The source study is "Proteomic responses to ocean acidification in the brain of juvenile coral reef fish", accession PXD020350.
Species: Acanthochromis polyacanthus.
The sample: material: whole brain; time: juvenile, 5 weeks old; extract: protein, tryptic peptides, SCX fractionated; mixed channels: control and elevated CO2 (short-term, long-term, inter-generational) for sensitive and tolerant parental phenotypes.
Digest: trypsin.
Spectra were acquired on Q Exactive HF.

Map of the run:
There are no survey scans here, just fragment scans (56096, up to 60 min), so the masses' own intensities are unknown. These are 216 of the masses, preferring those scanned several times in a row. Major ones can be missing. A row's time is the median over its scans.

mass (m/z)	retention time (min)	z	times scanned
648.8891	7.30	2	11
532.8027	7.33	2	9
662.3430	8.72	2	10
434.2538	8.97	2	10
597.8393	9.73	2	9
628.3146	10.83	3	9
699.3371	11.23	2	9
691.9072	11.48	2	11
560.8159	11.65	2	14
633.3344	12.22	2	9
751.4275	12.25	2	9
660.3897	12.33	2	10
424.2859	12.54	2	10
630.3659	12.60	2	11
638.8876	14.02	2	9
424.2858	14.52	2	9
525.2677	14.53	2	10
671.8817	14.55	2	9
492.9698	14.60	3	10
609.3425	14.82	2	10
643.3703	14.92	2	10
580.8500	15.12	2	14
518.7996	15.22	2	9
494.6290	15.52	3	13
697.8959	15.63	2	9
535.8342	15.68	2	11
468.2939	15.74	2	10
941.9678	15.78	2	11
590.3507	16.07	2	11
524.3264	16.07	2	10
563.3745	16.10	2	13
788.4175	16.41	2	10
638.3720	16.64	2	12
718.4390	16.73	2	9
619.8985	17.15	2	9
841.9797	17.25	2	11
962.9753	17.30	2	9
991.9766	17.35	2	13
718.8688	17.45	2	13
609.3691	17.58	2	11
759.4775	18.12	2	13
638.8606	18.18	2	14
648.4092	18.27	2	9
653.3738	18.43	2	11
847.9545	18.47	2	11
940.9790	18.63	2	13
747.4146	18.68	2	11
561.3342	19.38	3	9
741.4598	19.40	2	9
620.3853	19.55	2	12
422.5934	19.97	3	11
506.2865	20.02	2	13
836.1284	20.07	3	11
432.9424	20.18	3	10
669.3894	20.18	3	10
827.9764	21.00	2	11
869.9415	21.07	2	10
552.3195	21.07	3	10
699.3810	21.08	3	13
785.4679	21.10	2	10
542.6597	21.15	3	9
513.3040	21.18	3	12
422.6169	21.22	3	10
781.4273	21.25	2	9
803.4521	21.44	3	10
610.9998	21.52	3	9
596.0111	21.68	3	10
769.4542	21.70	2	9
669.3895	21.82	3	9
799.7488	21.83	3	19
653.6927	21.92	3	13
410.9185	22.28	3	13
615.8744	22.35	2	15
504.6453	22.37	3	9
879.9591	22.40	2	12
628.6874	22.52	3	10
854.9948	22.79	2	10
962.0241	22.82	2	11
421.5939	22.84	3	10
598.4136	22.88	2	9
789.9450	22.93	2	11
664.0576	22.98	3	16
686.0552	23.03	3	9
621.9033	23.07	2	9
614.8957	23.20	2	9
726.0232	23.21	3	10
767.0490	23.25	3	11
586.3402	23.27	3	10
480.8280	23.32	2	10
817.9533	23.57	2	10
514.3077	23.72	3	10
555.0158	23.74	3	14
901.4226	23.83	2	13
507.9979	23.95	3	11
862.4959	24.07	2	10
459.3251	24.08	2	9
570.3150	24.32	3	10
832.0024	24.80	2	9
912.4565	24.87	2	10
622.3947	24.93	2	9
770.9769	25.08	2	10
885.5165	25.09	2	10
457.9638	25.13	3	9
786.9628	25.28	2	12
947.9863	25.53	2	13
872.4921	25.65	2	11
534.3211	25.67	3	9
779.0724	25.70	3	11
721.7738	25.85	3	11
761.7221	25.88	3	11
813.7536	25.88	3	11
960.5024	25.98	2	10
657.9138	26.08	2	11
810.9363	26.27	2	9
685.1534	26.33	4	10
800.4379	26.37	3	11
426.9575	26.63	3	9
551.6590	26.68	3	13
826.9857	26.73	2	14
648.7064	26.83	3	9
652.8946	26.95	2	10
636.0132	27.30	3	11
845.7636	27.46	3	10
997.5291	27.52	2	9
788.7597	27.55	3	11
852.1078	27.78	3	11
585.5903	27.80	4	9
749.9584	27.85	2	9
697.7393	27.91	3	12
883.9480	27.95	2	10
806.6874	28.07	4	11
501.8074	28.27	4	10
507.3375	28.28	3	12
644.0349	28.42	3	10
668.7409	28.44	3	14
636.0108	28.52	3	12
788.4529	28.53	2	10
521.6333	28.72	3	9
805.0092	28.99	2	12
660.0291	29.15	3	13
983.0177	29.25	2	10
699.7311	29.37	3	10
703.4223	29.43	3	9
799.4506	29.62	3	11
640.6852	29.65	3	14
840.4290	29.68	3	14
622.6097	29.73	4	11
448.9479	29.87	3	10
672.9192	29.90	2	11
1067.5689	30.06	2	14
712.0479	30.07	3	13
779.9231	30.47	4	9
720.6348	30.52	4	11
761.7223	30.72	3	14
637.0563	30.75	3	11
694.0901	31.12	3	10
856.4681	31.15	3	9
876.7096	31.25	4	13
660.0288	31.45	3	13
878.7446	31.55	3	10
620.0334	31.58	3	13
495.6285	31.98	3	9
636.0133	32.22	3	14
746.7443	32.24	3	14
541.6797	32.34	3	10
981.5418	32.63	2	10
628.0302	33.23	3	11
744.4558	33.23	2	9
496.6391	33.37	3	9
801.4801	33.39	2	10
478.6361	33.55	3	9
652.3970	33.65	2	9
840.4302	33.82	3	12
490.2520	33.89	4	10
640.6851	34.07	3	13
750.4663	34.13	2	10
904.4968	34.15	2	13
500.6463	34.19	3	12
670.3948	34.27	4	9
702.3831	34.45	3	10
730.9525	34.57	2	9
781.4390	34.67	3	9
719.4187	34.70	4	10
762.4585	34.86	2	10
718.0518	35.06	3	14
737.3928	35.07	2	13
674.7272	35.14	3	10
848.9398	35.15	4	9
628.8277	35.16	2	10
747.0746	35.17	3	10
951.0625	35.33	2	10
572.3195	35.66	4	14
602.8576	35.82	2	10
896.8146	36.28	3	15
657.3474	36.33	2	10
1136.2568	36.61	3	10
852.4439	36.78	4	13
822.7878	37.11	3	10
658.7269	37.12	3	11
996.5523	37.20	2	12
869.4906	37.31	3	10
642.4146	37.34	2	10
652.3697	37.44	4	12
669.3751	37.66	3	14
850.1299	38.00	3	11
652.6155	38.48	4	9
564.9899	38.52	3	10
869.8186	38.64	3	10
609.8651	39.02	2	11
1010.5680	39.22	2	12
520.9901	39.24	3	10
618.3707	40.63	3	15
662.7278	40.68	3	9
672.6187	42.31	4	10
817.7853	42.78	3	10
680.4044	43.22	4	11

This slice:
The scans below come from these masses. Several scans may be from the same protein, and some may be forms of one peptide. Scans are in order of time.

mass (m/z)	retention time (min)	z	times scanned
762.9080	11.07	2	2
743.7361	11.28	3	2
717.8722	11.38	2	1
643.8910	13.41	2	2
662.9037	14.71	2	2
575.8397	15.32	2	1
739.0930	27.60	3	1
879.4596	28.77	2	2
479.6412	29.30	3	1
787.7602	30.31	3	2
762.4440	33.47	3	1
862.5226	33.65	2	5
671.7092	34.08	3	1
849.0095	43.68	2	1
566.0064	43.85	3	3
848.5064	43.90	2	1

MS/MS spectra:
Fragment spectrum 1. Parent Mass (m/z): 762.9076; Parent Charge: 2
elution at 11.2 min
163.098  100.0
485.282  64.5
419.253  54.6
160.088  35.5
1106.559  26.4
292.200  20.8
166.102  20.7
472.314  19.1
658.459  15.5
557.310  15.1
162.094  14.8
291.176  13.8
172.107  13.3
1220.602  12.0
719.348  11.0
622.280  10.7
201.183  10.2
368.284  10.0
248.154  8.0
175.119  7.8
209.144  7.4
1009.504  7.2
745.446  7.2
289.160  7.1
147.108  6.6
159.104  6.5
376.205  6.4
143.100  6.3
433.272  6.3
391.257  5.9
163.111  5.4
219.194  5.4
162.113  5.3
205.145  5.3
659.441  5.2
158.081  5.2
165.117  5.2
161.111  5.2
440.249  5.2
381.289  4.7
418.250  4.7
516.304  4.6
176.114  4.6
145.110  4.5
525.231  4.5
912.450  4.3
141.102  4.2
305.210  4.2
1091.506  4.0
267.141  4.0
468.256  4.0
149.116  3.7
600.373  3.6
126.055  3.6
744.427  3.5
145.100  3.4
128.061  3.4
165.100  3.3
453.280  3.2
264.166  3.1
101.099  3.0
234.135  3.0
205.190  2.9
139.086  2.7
Fragment matches: 485.282 (y4), 419.253 (b1), 1106.559 (y10), 622.280 (internal-PPPNTD), 175.119 (y1), 1009.504 (y9), 391.257 (a1), 516.304 (b2), 525.231 (internal-PPNTD), 912.450 (y8), 305.210 (cleaved tag), 468.256 (y4-NH3)
Call: [iTRAQ8plex]-NPPPNTDPNVR (99%)

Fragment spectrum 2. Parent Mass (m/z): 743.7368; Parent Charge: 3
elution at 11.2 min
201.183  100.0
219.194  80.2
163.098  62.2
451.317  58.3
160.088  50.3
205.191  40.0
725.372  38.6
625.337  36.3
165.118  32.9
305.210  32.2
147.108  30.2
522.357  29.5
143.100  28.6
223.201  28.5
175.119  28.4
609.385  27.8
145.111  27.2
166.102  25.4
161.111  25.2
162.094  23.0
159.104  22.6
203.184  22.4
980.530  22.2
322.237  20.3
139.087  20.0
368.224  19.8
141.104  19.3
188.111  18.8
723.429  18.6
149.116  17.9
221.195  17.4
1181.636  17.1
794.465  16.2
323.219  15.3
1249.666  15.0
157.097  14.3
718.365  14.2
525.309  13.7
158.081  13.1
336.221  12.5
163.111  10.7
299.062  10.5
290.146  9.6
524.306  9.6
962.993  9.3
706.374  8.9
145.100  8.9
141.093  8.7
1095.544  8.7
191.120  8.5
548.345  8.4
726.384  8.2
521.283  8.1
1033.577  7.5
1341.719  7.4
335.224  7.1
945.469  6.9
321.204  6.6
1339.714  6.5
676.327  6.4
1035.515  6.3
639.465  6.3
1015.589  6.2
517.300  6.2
Fragment matches: none
Call: no reliable match

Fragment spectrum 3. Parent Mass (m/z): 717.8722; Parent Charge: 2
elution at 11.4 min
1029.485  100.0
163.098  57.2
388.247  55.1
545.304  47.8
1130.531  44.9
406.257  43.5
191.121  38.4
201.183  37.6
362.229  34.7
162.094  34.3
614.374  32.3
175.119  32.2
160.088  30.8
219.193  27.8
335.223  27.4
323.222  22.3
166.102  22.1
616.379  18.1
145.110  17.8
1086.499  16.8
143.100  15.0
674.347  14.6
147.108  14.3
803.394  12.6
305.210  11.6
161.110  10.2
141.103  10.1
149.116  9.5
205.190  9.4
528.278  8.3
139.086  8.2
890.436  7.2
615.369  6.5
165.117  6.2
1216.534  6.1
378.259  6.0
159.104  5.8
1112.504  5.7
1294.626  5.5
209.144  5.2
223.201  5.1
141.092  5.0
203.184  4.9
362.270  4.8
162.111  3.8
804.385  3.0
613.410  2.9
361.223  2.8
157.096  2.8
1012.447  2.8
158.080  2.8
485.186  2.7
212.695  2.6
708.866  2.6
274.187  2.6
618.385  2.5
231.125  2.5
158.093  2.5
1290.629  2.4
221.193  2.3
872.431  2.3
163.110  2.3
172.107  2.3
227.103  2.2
Fragment matches: 1029.485 (y9), 545.304 (y5), 406.257 (b1), 175.119 (y1), 674.347 (y6), 803.394 (y7), 305.210 (cleaved tag), 528.278 (y5-NH3), 890.436 (b5), 361.223 (y3), 485.186 (internal-PEEE), 708.866 (precursor-H2O 2+), 274.187 (y2), 158.093 (y1-NH3), 872.431 (b5-H2O)
Call: [iTRAQ8plex]-TPEEEPSSVR (99%)

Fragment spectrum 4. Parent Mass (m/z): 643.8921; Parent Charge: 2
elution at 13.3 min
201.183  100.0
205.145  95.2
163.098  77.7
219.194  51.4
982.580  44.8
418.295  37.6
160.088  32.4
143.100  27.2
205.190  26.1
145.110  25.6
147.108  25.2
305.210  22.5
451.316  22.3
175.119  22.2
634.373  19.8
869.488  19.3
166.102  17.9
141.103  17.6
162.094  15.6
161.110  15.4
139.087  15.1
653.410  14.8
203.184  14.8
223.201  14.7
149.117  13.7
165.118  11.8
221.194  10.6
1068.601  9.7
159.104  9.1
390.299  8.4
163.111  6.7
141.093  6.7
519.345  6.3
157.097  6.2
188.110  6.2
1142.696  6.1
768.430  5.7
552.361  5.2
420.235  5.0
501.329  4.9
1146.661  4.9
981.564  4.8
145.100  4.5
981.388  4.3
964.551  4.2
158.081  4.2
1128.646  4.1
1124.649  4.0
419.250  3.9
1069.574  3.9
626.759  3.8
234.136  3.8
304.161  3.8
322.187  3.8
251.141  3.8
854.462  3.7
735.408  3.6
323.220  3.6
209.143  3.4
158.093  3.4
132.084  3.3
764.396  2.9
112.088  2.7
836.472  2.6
Fragment matches: none
Call: unknown

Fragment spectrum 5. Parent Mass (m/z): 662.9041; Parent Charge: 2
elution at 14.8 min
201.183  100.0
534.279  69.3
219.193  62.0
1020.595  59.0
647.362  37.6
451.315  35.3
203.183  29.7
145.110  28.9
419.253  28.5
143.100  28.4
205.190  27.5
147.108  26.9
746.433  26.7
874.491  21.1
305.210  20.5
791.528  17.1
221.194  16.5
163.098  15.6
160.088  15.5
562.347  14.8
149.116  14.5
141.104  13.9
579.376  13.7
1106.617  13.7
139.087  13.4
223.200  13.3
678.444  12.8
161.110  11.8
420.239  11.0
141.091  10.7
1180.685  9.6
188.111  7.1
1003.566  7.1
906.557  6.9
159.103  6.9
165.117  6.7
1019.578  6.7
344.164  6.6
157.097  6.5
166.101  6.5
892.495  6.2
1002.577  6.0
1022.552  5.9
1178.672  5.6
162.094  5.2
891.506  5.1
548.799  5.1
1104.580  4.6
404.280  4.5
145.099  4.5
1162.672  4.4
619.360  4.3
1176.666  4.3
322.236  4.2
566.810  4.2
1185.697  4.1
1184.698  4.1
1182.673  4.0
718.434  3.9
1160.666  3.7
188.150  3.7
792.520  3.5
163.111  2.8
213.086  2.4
Fragment matches: none
Call: no confident match

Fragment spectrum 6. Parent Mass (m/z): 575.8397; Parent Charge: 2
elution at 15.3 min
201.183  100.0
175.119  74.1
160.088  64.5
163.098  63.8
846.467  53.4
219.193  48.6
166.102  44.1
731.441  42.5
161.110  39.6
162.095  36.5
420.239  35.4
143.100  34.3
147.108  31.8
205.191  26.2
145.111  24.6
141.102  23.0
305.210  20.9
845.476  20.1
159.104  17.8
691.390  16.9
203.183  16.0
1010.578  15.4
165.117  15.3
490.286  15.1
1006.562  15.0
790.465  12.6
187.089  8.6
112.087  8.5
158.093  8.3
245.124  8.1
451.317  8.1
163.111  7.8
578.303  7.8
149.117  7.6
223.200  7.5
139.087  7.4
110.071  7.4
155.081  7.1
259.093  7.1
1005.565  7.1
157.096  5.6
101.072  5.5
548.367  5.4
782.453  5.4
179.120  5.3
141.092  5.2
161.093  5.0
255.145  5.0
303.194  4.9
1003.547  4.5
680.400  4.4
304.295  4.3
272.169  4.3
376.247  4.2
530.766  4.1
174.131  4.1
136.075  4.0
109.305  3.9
Fragment matches: 175.119 (y1), 731.441 (y7), 420.239 (b1), 305.210 (cleaved tag), 691.390 (b4), 790.465 (b5), 112.087 (immonium R-NH3), 158.093 (y1-NH3), 245.124 (y2-NH3), 578.303 (b3)
Call: [iTRAQ8plex]-DTGLVVSR (95%)

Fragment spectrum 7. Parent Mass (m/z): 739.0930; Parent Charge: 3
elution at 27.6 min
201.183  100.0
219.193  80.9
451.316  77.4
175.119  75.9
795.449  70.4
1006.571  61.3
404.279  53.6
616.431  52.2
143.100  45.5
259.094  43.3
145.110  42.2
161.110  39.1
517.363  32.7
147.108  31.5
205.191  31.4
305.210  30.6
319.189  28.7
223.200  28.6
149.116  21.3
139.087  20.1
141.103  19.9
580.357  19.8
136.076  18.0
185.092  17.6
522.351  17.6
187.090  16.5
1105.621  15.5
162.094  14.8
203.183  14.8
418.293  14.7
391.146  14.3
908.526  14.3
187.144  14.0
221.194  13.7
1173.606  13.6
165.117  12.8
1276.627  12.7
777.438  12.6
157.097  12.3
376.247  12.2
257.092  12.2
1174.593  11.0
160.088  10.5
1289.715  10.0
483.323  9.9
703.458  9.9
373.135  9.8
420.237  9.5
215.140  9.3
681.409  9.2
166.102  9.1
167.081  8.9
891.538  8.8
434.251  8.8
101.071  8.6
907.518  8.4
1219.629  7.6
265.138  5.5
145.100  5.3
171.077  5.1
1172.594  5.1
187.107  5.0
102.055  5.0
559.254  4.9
Fragment matches: 451.316 (y1), 795.449 (y5), 1006.571 (b7), 404.279 (b1), 616.431 (b3), 517.363 (b2), 305.210 (cleaved tag), 580.357 (y2), 1105.621 (b8), 391.146 (internal-STSD), 908.526 (y6), 777.438 (y5-H2O), 1289.715 (b10-H2O), 703.458 (b4), 681.409 (y3), 891.538 (b6), 102.055 (immonium E)
Call: [iTRAQ8plex]-VLVSTSDVTTLGGTEK[iTRAQ8plex] (99%)

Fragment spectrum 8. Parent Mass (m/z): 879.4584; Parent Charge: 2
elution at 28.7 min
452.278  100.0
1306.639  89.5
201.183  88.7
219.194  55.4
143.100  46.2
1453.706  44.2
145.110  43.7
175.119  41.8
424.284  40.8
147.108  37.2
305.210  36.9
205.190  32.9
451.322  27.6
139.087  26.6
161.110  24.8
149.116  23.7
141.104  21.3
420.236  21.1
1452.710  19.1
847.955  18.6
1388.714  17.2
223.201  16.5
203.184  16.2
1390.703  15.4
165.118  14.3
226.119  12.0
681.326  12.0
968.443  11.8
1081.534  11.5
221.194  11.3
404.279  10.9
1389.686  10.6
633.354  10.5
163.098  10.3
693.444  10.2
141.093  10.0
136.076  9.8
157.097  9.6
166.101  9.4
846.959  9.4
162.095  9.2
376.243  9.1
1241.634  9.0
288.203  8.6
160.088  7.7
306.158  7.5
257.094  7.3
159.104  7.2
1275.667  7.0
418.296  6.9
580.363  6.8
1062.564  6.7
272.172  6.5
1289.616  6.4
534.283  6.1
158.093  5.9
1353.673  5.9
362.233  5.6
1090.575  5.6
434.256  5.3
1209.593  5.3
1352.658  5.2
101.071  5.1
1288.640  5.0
Fragment matches: 452.278 (b1), 1306.639 (y12), 175.119 (y1), 424.284 (a1), 305.210 (cleaved tag), 681.326 (y6), 968.443 (y9), 1081.534 (y10), 1289.616 (y12-NH3), 158.093 (y1-NH3), 1209.593 (y11), 101.071 (immonium Q), 1288.640 (y12-H2O)
Call: [iTRAQ8plex]-FPQLSAESFANSR (99%)

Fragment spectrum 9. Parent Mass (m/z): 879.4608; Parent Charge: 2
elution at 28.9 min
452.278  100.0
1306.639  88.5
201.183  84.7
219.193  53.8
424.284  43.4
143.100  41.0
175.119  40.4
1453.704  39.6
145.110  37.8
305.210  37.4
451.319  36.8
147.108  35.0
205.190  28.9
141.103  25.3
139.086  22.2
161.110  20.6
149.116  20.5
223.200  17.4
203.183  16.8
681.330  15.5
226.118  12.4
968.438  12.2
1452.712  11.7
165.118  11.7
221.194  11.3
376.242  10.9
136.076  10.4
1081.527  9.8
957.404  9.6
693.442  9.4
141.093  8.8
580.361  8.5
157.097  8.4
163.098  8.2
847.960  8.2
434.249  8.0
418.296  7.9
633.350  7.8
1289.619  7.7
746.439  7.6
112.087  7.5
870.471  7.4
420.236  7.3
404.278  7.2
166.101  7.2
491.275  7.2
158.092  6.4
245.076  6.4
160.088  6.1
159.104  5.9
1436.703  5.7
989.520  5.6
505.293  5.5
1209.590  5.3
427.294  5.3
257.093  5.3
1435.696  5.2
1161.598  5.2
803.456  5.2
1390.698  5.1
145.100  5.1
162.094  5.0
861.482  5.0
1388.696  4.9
Same precursor as scan 8 and at about the same time. Recurring here: scan 8's b1, y1, y6, y9, y10, y11 and y12.
Fragment matches: 452.278 (b1), 1306.639 (y12), 424.284 (a1), 175.119 (y1), 681.330 (y6), 968.438 (y9), 1081.527 (y10), 1289.619 (y12-NH3), 112.087 (immonium R-NH3), 158.092 (y1-NH3), 1209.590 (y11)
Call: [iTRAQ8plex]-FPQLSAESFANSR (99%)

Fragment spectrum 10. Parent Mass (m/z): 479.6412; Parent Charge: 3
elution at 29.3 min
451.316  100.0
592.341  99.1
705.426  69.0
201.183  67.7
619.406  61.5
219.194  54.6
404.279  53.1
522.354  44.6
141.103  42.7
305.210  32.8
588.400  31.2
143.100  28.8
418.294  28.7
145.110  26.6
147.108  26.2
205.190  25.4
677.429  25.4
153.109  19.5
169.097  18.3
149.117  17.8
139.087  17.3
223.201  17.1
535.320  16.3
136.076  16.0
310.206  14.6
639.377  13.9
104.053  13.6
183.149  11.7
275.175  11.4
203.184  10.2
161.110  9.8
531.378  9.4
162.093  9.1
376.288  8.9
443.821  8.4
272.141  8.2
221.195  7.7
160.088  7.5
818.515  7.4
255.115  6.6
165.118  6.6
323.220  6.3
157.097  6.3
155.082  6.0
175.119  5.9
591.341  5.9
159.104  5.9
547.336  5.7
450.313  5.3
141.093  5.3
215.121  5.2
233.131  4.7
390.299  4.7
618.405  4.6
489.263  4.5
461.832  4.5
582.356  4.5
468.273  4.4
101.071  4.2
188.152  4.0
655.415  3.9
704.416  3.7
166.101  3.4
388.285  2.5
Fragment matches: 451.316 (y1), 592.341 (b3), 705.426 (b4), 619.406 (y3), 404.279 (b1), 522.354 (y2), 141.103 (internal-PA-CO), 305.210 (cleaved tag), 677.429 (a4), 169.097 (internal-PA), 535.320 (b2), 310.206 (y3 2+), 104.053 (immonium M), 376.288 (a1), 818.515 (b5)
Call: [iTRAQ8plex]-VMGLLPAK[iTRAQ8plex] (99%)

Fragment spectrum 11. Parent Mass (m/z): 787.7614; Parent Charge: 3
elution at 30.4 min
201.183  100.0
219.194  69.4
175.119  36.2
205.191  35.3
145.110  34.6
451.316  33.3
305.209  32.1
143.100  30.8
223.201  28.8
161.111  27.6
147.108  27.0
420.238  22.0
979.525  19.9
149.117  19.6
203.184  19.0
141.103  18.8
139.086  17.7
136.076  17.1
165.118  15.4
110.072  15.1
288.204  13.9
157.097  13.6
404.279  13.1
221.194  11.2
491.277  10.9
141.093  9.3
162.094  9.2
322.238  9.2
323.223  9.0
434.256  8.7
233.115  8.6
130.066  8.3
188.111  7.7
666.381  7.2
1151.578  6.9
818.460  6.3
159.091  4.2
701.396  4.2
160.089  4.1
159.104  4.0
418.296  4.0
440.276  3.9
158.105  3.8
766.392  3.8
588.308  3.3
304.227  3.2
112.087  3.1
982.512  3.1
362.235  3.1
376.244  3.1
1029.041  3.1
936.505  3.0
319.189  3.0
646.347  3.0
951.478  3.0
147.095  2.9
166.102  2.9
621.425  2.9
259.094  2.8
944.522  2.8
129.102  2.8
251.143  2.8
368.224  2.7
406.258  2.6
Fragment matches: none
Call: no peptide assigned

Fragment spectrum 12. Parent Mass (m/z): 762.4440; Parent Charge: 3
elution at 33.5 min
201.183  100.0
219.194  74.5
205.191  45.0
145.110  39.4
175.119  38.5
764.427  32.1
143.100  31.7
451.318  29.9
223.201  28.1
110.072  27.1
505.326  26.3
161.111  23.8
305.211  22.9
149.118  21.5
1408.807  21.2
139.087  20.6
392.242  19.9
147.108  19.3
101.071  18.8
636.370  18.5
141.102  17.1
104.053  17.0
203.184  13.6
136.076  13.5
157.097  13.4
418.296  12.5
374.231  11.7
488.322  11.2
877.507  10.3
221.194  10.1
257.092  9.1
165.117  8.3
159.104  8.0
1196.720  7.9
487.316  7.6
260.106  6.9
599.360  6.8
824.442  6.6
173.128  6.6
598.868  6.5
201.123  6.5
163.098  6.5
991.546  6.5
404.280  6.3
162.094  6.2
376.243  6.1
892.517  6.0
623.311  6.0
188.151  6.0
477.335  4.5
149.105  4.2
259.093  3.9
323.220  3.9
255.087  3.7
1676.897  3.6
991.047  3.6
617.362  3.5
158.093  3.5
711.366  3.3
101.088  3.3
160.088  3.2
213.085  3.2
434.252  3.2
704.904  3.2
Fragment matches: 175.119 (y1), 764.427 (b4), 505.326 (b2), 305.211 (cleaved tag), 1408.807 (y9), 392.242 (b1), 101.071 (immonium Q), 636.370 (b3), 104.053 (immonium M), 488.322 (y4), 877.507 (b5), 1196.720 (y7), 487.316 (b2-H2O), 599.360 (y5-H2O), 824.442 (internal-DFK[iTRAQ8plex]E), 598.868 (y7 2+), 991.546 (b12-NH3 2+ isotope), 477.335 (a2), 991.047 (b12-NH3 2+), 617.362 (y5), 158.093 (y1-NH3), 704.904 (y9 2+)
Call: [iTRAQ8plex]-SLMQLPDFK[iTRAQ8plex]ESILR (99%)

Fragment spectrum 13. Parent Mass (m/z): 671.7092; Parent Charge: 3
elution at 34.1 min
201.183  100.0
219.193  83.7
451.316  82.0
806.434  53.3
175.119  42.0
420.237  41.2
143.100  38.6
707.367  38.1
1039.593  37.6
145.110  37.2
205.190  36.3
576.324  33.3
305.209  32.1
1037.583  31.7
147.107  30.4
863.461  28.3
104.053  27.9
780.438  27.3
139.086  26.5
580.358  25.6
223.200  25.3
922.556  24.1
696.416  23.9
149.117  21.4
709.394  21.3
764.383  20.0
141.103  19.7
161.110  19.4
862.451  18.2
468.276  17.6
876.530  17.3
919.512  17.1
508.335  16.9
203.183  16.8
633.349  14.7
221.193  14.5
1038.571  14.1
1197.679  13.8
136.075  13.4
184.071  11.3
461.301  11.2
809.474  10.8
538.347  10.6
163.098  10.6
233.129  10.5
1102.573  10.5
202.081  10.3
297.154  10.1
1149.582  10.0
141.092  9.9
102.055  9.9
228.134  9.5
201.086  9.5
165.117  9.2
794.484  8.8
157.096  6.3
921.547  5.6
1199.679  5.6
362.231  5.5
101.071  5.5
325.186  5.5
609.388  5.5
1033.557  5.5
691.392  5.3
Fragment matches: 451.316 (y1), 806.434 (b5), 707.367 (b4), 576.324 (b3), 305.209 (cleaved tag), 104.053 (immonium M), 780.438 (y4), 580.358 (y2), 709.394 (y3), 919.512 (b6), 461.301 (b2), 1102.573 (b8-H2O), 102.055 (immonium E), 362.231 (b1), 1033.557 (b7), 691.392 (y3-H2O)
Call: [iTRAQ8plex]-GVDMVLNSLAEEK[iTRAQ8plex] (99%)

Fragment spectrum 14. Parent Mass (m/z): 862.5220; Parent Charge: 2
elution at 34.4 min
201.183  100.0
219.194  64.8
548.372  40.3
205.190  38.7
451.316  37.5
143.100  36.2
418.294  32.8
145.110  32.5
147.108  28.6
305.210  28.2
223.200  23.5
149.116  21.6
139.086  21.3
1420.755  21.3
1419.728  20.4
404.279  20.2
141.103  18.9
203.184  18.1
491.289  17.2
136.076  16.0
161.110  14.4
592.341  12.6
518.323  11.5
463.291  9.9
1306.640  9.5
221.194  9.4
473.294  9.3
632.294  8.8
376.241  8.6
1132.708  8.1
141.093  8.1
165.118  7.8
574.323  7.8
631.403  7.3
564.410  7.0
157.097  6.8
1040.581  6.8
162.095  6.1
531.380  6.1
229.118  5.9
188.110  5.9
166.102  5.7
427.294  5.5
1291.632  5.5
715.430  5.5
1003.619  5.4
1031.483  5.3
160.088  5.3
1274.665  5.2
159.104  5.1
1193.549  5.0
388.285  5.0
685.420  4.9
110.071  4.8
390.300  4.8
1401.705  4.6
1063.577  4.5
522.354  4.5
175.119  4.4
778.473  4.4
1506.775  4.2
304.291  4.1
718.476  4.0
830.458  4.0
Fragment matches: 548.372 (y2), 451.316 (y1), 305.210 (cleaved tag), 491.289 (b1), 592.341 (b2), 518.323 (y7 2+), 463.291 (a1), 1132.708 (y8), 574.323 (b2-H2O), 1063.577 (b7), 718.476 (y4)
Call: [iTRAQ8plex]-WTPGLFGLPK[iTRAQ8plex] (99%)
Probable co-eluting peptide: [iTRAQ8plex]-VNIFFDYAK[iTRAQ8plex] [z=2] - 522.354 (y2), 631.403 (b3), 685.420 (y3), 778.473 (b4), 1274.665 (b8)

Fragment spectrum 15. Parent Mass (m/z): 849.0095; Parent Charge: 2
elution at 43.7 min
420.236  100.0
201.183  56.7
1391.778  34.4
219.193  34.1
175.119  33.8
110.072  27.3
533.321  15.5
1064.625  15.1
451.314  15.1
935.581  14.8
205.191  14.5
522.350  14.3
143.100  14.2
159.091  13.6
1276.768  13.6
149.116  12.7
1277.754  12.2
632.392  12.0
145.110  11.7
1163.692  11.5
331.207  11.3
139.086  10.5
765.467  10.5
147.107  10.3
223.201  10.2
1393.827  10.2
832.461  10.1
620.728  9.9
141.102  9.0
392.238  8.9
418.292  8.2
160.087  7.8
Fragment matches: 420.236 (b1), 175.119 (y1), 110.072 (immonium H), 533.321 (b2), 1064.625 (y10), 935.581 (y9), 1276.768 (y12), 632.392 (b3), 1163.692 (y11), 331.207 (y3), 765.467 (y7), 832.461 (b5), 392.238 (a1)
Call: [iTRAQ8plex]-DLVEAVAHILGVR via the M+1 peak (99%)

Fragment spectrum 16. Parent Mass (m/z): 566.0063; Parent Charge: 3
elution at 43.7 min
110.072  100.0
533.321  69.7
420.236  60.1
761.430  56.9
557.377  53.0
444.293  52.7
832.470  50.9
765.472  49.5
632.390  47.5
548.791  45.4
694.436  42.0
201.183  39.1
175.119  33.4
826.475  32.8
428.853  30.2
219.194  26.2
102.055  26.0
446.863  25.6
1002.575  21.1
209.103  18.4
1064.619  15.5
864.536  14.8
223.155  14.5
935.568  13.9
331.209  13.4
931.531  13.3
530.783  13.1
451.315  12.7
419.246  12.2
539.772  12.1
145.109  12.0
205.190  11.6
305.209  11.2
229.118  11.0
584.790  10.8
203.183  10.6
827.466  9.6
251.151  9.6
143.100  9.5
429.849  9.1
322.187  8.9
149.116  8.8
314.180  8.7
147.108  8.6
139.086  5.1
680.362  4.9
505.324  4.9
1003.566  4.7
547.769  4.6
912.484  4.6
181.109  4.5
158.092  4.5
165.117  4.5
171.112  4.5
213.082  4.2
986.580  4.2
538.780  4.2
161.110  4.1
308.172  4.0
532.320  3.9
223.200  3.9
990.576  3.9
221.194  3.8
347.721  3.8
Fragment matches: 110.072 (immonium H), 533.321 (b2), 420.236 (b1), 761.430 (b4), 557.377 (y5), 444.293 (y4), 832.470 (b5), 765.472 (y7), 632.390 (b3), 694.436 (y6), 175.119 (y1), 102.055 (immonium E), 1002.575 (b7), 209.103 (internal-AH), 1064.619 (y10), 864.536 (y8), 223.155 (internal-HI-CO), 935.568 (y9), 331.209 (y3), 931.531 (b6), 229.118 (internal-VE), 251.151 (internal-HI), 322.187 (internal-AHI), 314.180 (y3-NH3), 505.324 (a2), 181.109 (internal-AH-CO), 158.092 (y1-NH3), 171.112 (internal-AV), 308.172 (internal-VAH), 347.721 (y6 2+)
Call: [iTRAQ8plex]-DLVEAVAHILGVR (99%)

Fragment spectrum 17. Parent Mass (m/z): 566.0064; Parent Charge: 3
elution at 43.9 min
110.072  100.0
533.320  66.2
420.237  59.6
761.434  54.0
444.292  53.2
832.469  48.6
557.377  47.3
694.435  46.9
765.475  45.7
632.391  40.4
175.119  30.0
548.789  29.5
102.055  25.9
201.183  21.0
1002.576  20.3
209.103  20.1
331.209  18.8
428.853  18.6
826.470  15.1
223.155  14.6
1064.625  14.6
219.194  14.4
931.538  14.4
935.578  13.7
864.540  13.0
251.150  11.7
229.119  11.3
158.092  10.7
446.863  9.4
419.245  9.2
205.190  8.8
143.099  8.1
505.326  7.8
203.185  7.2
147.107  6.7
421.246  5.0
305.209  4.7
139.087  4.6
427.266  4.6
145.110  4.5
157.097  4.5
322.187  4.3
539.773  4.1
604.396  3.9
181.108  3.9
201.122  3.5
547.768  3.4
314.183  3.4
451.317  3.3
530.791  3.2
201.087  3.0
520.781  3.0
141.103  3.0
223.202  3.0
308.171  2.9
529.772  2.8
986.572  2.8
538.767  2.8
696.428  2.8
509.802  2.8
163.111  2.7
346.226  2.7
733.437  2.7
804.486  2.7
The same precursor as scan 16 and at about the same time. Recurring here: scan 16's y3, y4, y5, y6, y7, y8, y9 and y10.
Fragment matches: 110.072 (immonium H), 533.320 (b2), 420.237 (b1), 761.434 (b4), 444.292 (y4), 832.469 (b5), 557.377 (y5), 694.435 (y6), 765.475 (y7), 632.391 (b3), 175.119 (y1), 102.055 (immonium E), 1002.576 (b7), 209.103 (internal-AH), 331.209 (y3), 223.155 (internal-HI-CO), 1064.625 (y10), 931.538 (b6), 935.578 (y9), 864.540 (y8), 251.150 (internal-HI), 229.119 (internal-VE), 158.092 (y1-NH3), 505.326 (a2), 427.266 (y4-NH3), 157.097 (internal-GV), 322.187 (internal-AHI), 604.396 (a3), 181.108 (internal-AH-CO), 201.122 (internal-VE-CO), 314.183 (y3-NH3), 201.087 (internal-EA), 308.171 (internal-VAH), 733.437 (a4)
Call: [iTRAQ8plex]-DLVEAVAHILGVR (99%)

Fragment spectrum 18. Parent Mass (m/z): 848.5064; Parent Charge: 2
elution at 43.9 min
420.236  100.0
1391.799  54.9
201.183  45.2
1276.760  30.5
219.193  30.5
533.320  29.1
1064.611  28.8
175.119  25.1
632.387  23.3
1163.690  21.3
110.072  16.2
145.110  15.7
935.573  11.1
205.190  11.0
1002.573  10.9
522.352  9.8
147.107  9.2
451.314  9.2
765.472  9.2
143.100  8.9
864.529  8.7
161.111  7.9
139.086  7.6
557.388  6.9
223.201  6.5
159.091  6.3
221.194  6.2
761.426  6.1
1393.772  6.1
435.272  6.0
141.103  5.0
Same neutral mass as scan 17, at another charge and at about the same time. Recurring here: that scan's b3, b4, b7, y1, y7, y8, y9 and y10.
Fragment matches: 420.236 (b1), 1276.760 (y12), 533.320 (b2), 1064.611 (y10), 175.119 (y1), 632.387 (b3), 1163.690 (y11), 110.072 (immonium H), 935.573 (y9), 1002.573 (b7), 765.472 (y7), 864.529 (y8), 761.426 (b4)
Call: [iTRAQ8plex]-DLVEAVAHILGVR (99%)

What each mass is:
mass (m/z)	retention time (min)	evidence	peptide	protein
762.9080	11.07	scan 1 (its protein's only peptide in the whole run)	[iTRAQ8plex]-NPPPNTDPNVR	Far upstream element (FUSE) binding protein 3 (A0A3Q1GK41) (rests on one peptide)
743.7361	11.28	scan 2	not assigned	-
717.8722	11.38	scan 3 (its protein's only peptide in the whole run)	[iTRAQ8plex]-TPEEEPSSVR	Membrane magnesium transporter (A0A3Q1F4A1) (rests on one peptide)
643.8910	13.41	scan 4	not assigned	-
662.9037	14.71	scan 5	not assigned	-
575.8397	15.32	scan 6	[iTRAQ8plex]-DTGLVVSR	Fatty acid synthase (A0A3Q1FJW2)
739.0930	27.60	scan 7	[iTRAQ8plex]-VLVSTSDVTTLGGTEK[iTRAQ8plex]	Fatty acid synthase (A0A3Q1FJW2)
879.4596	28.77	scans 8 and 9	[iTRAQ8plex]-FPQLSAESFANSR	Fatty acid synthase (A0A3Q1FJW2)
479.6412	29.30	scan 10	[iTRAQ8plex]-VMGLLPAK[iTRAQ8plex]	Fatty acid synthase (A0A3Q1FJW2)
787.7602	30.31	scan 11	not assigned	-
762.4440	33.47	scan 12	[iTRAQ8plex]-SLMQLPDFK[iTRAQ8plex]ESILR	Fatty acid synthase (A0A3Q1FJW2)
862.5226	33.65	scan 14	[iTRAQ8plex]-WTPGLFGLPK[iTRAQ8plex]	Fatty acid synthase (A0A3Q1FJW2)
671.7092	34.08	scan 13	[iTRAQ8plex]-GVDMVLNSLAEEK[iTRAQ8plex]	Fatty acid synthase (A0A3Q1FJW2)
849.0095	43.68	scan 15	[iTRAQ8plex]-DLVEAVAHILGVR via the M+1 peak	Fatty acid synthase (A0A3Q1FJW2)
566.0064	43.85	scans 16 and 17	[iTRAQ8plex]-DLVEAVAHILGVR	Fatty acid synthase (A0A3Q1FJW2)
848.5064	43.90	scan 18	[iTRAQ8plex]-DLVEAVAHILGVR	Fatty acid synthase (A0A3Q1FJW2)

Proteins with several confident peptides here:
- Scans 6, 7, 8, 9, 10, 12, 13, 14, 15, 16, 17 and 18: 8 peptides of Fatty acid synthase (A0A3Q1FJW2). These scans cover residues 40-49, 509-522, 529-536, 1620-1627, 1719-1731, 1747-1759, 1946-1961 and 2133-2145 of its 2509 residues.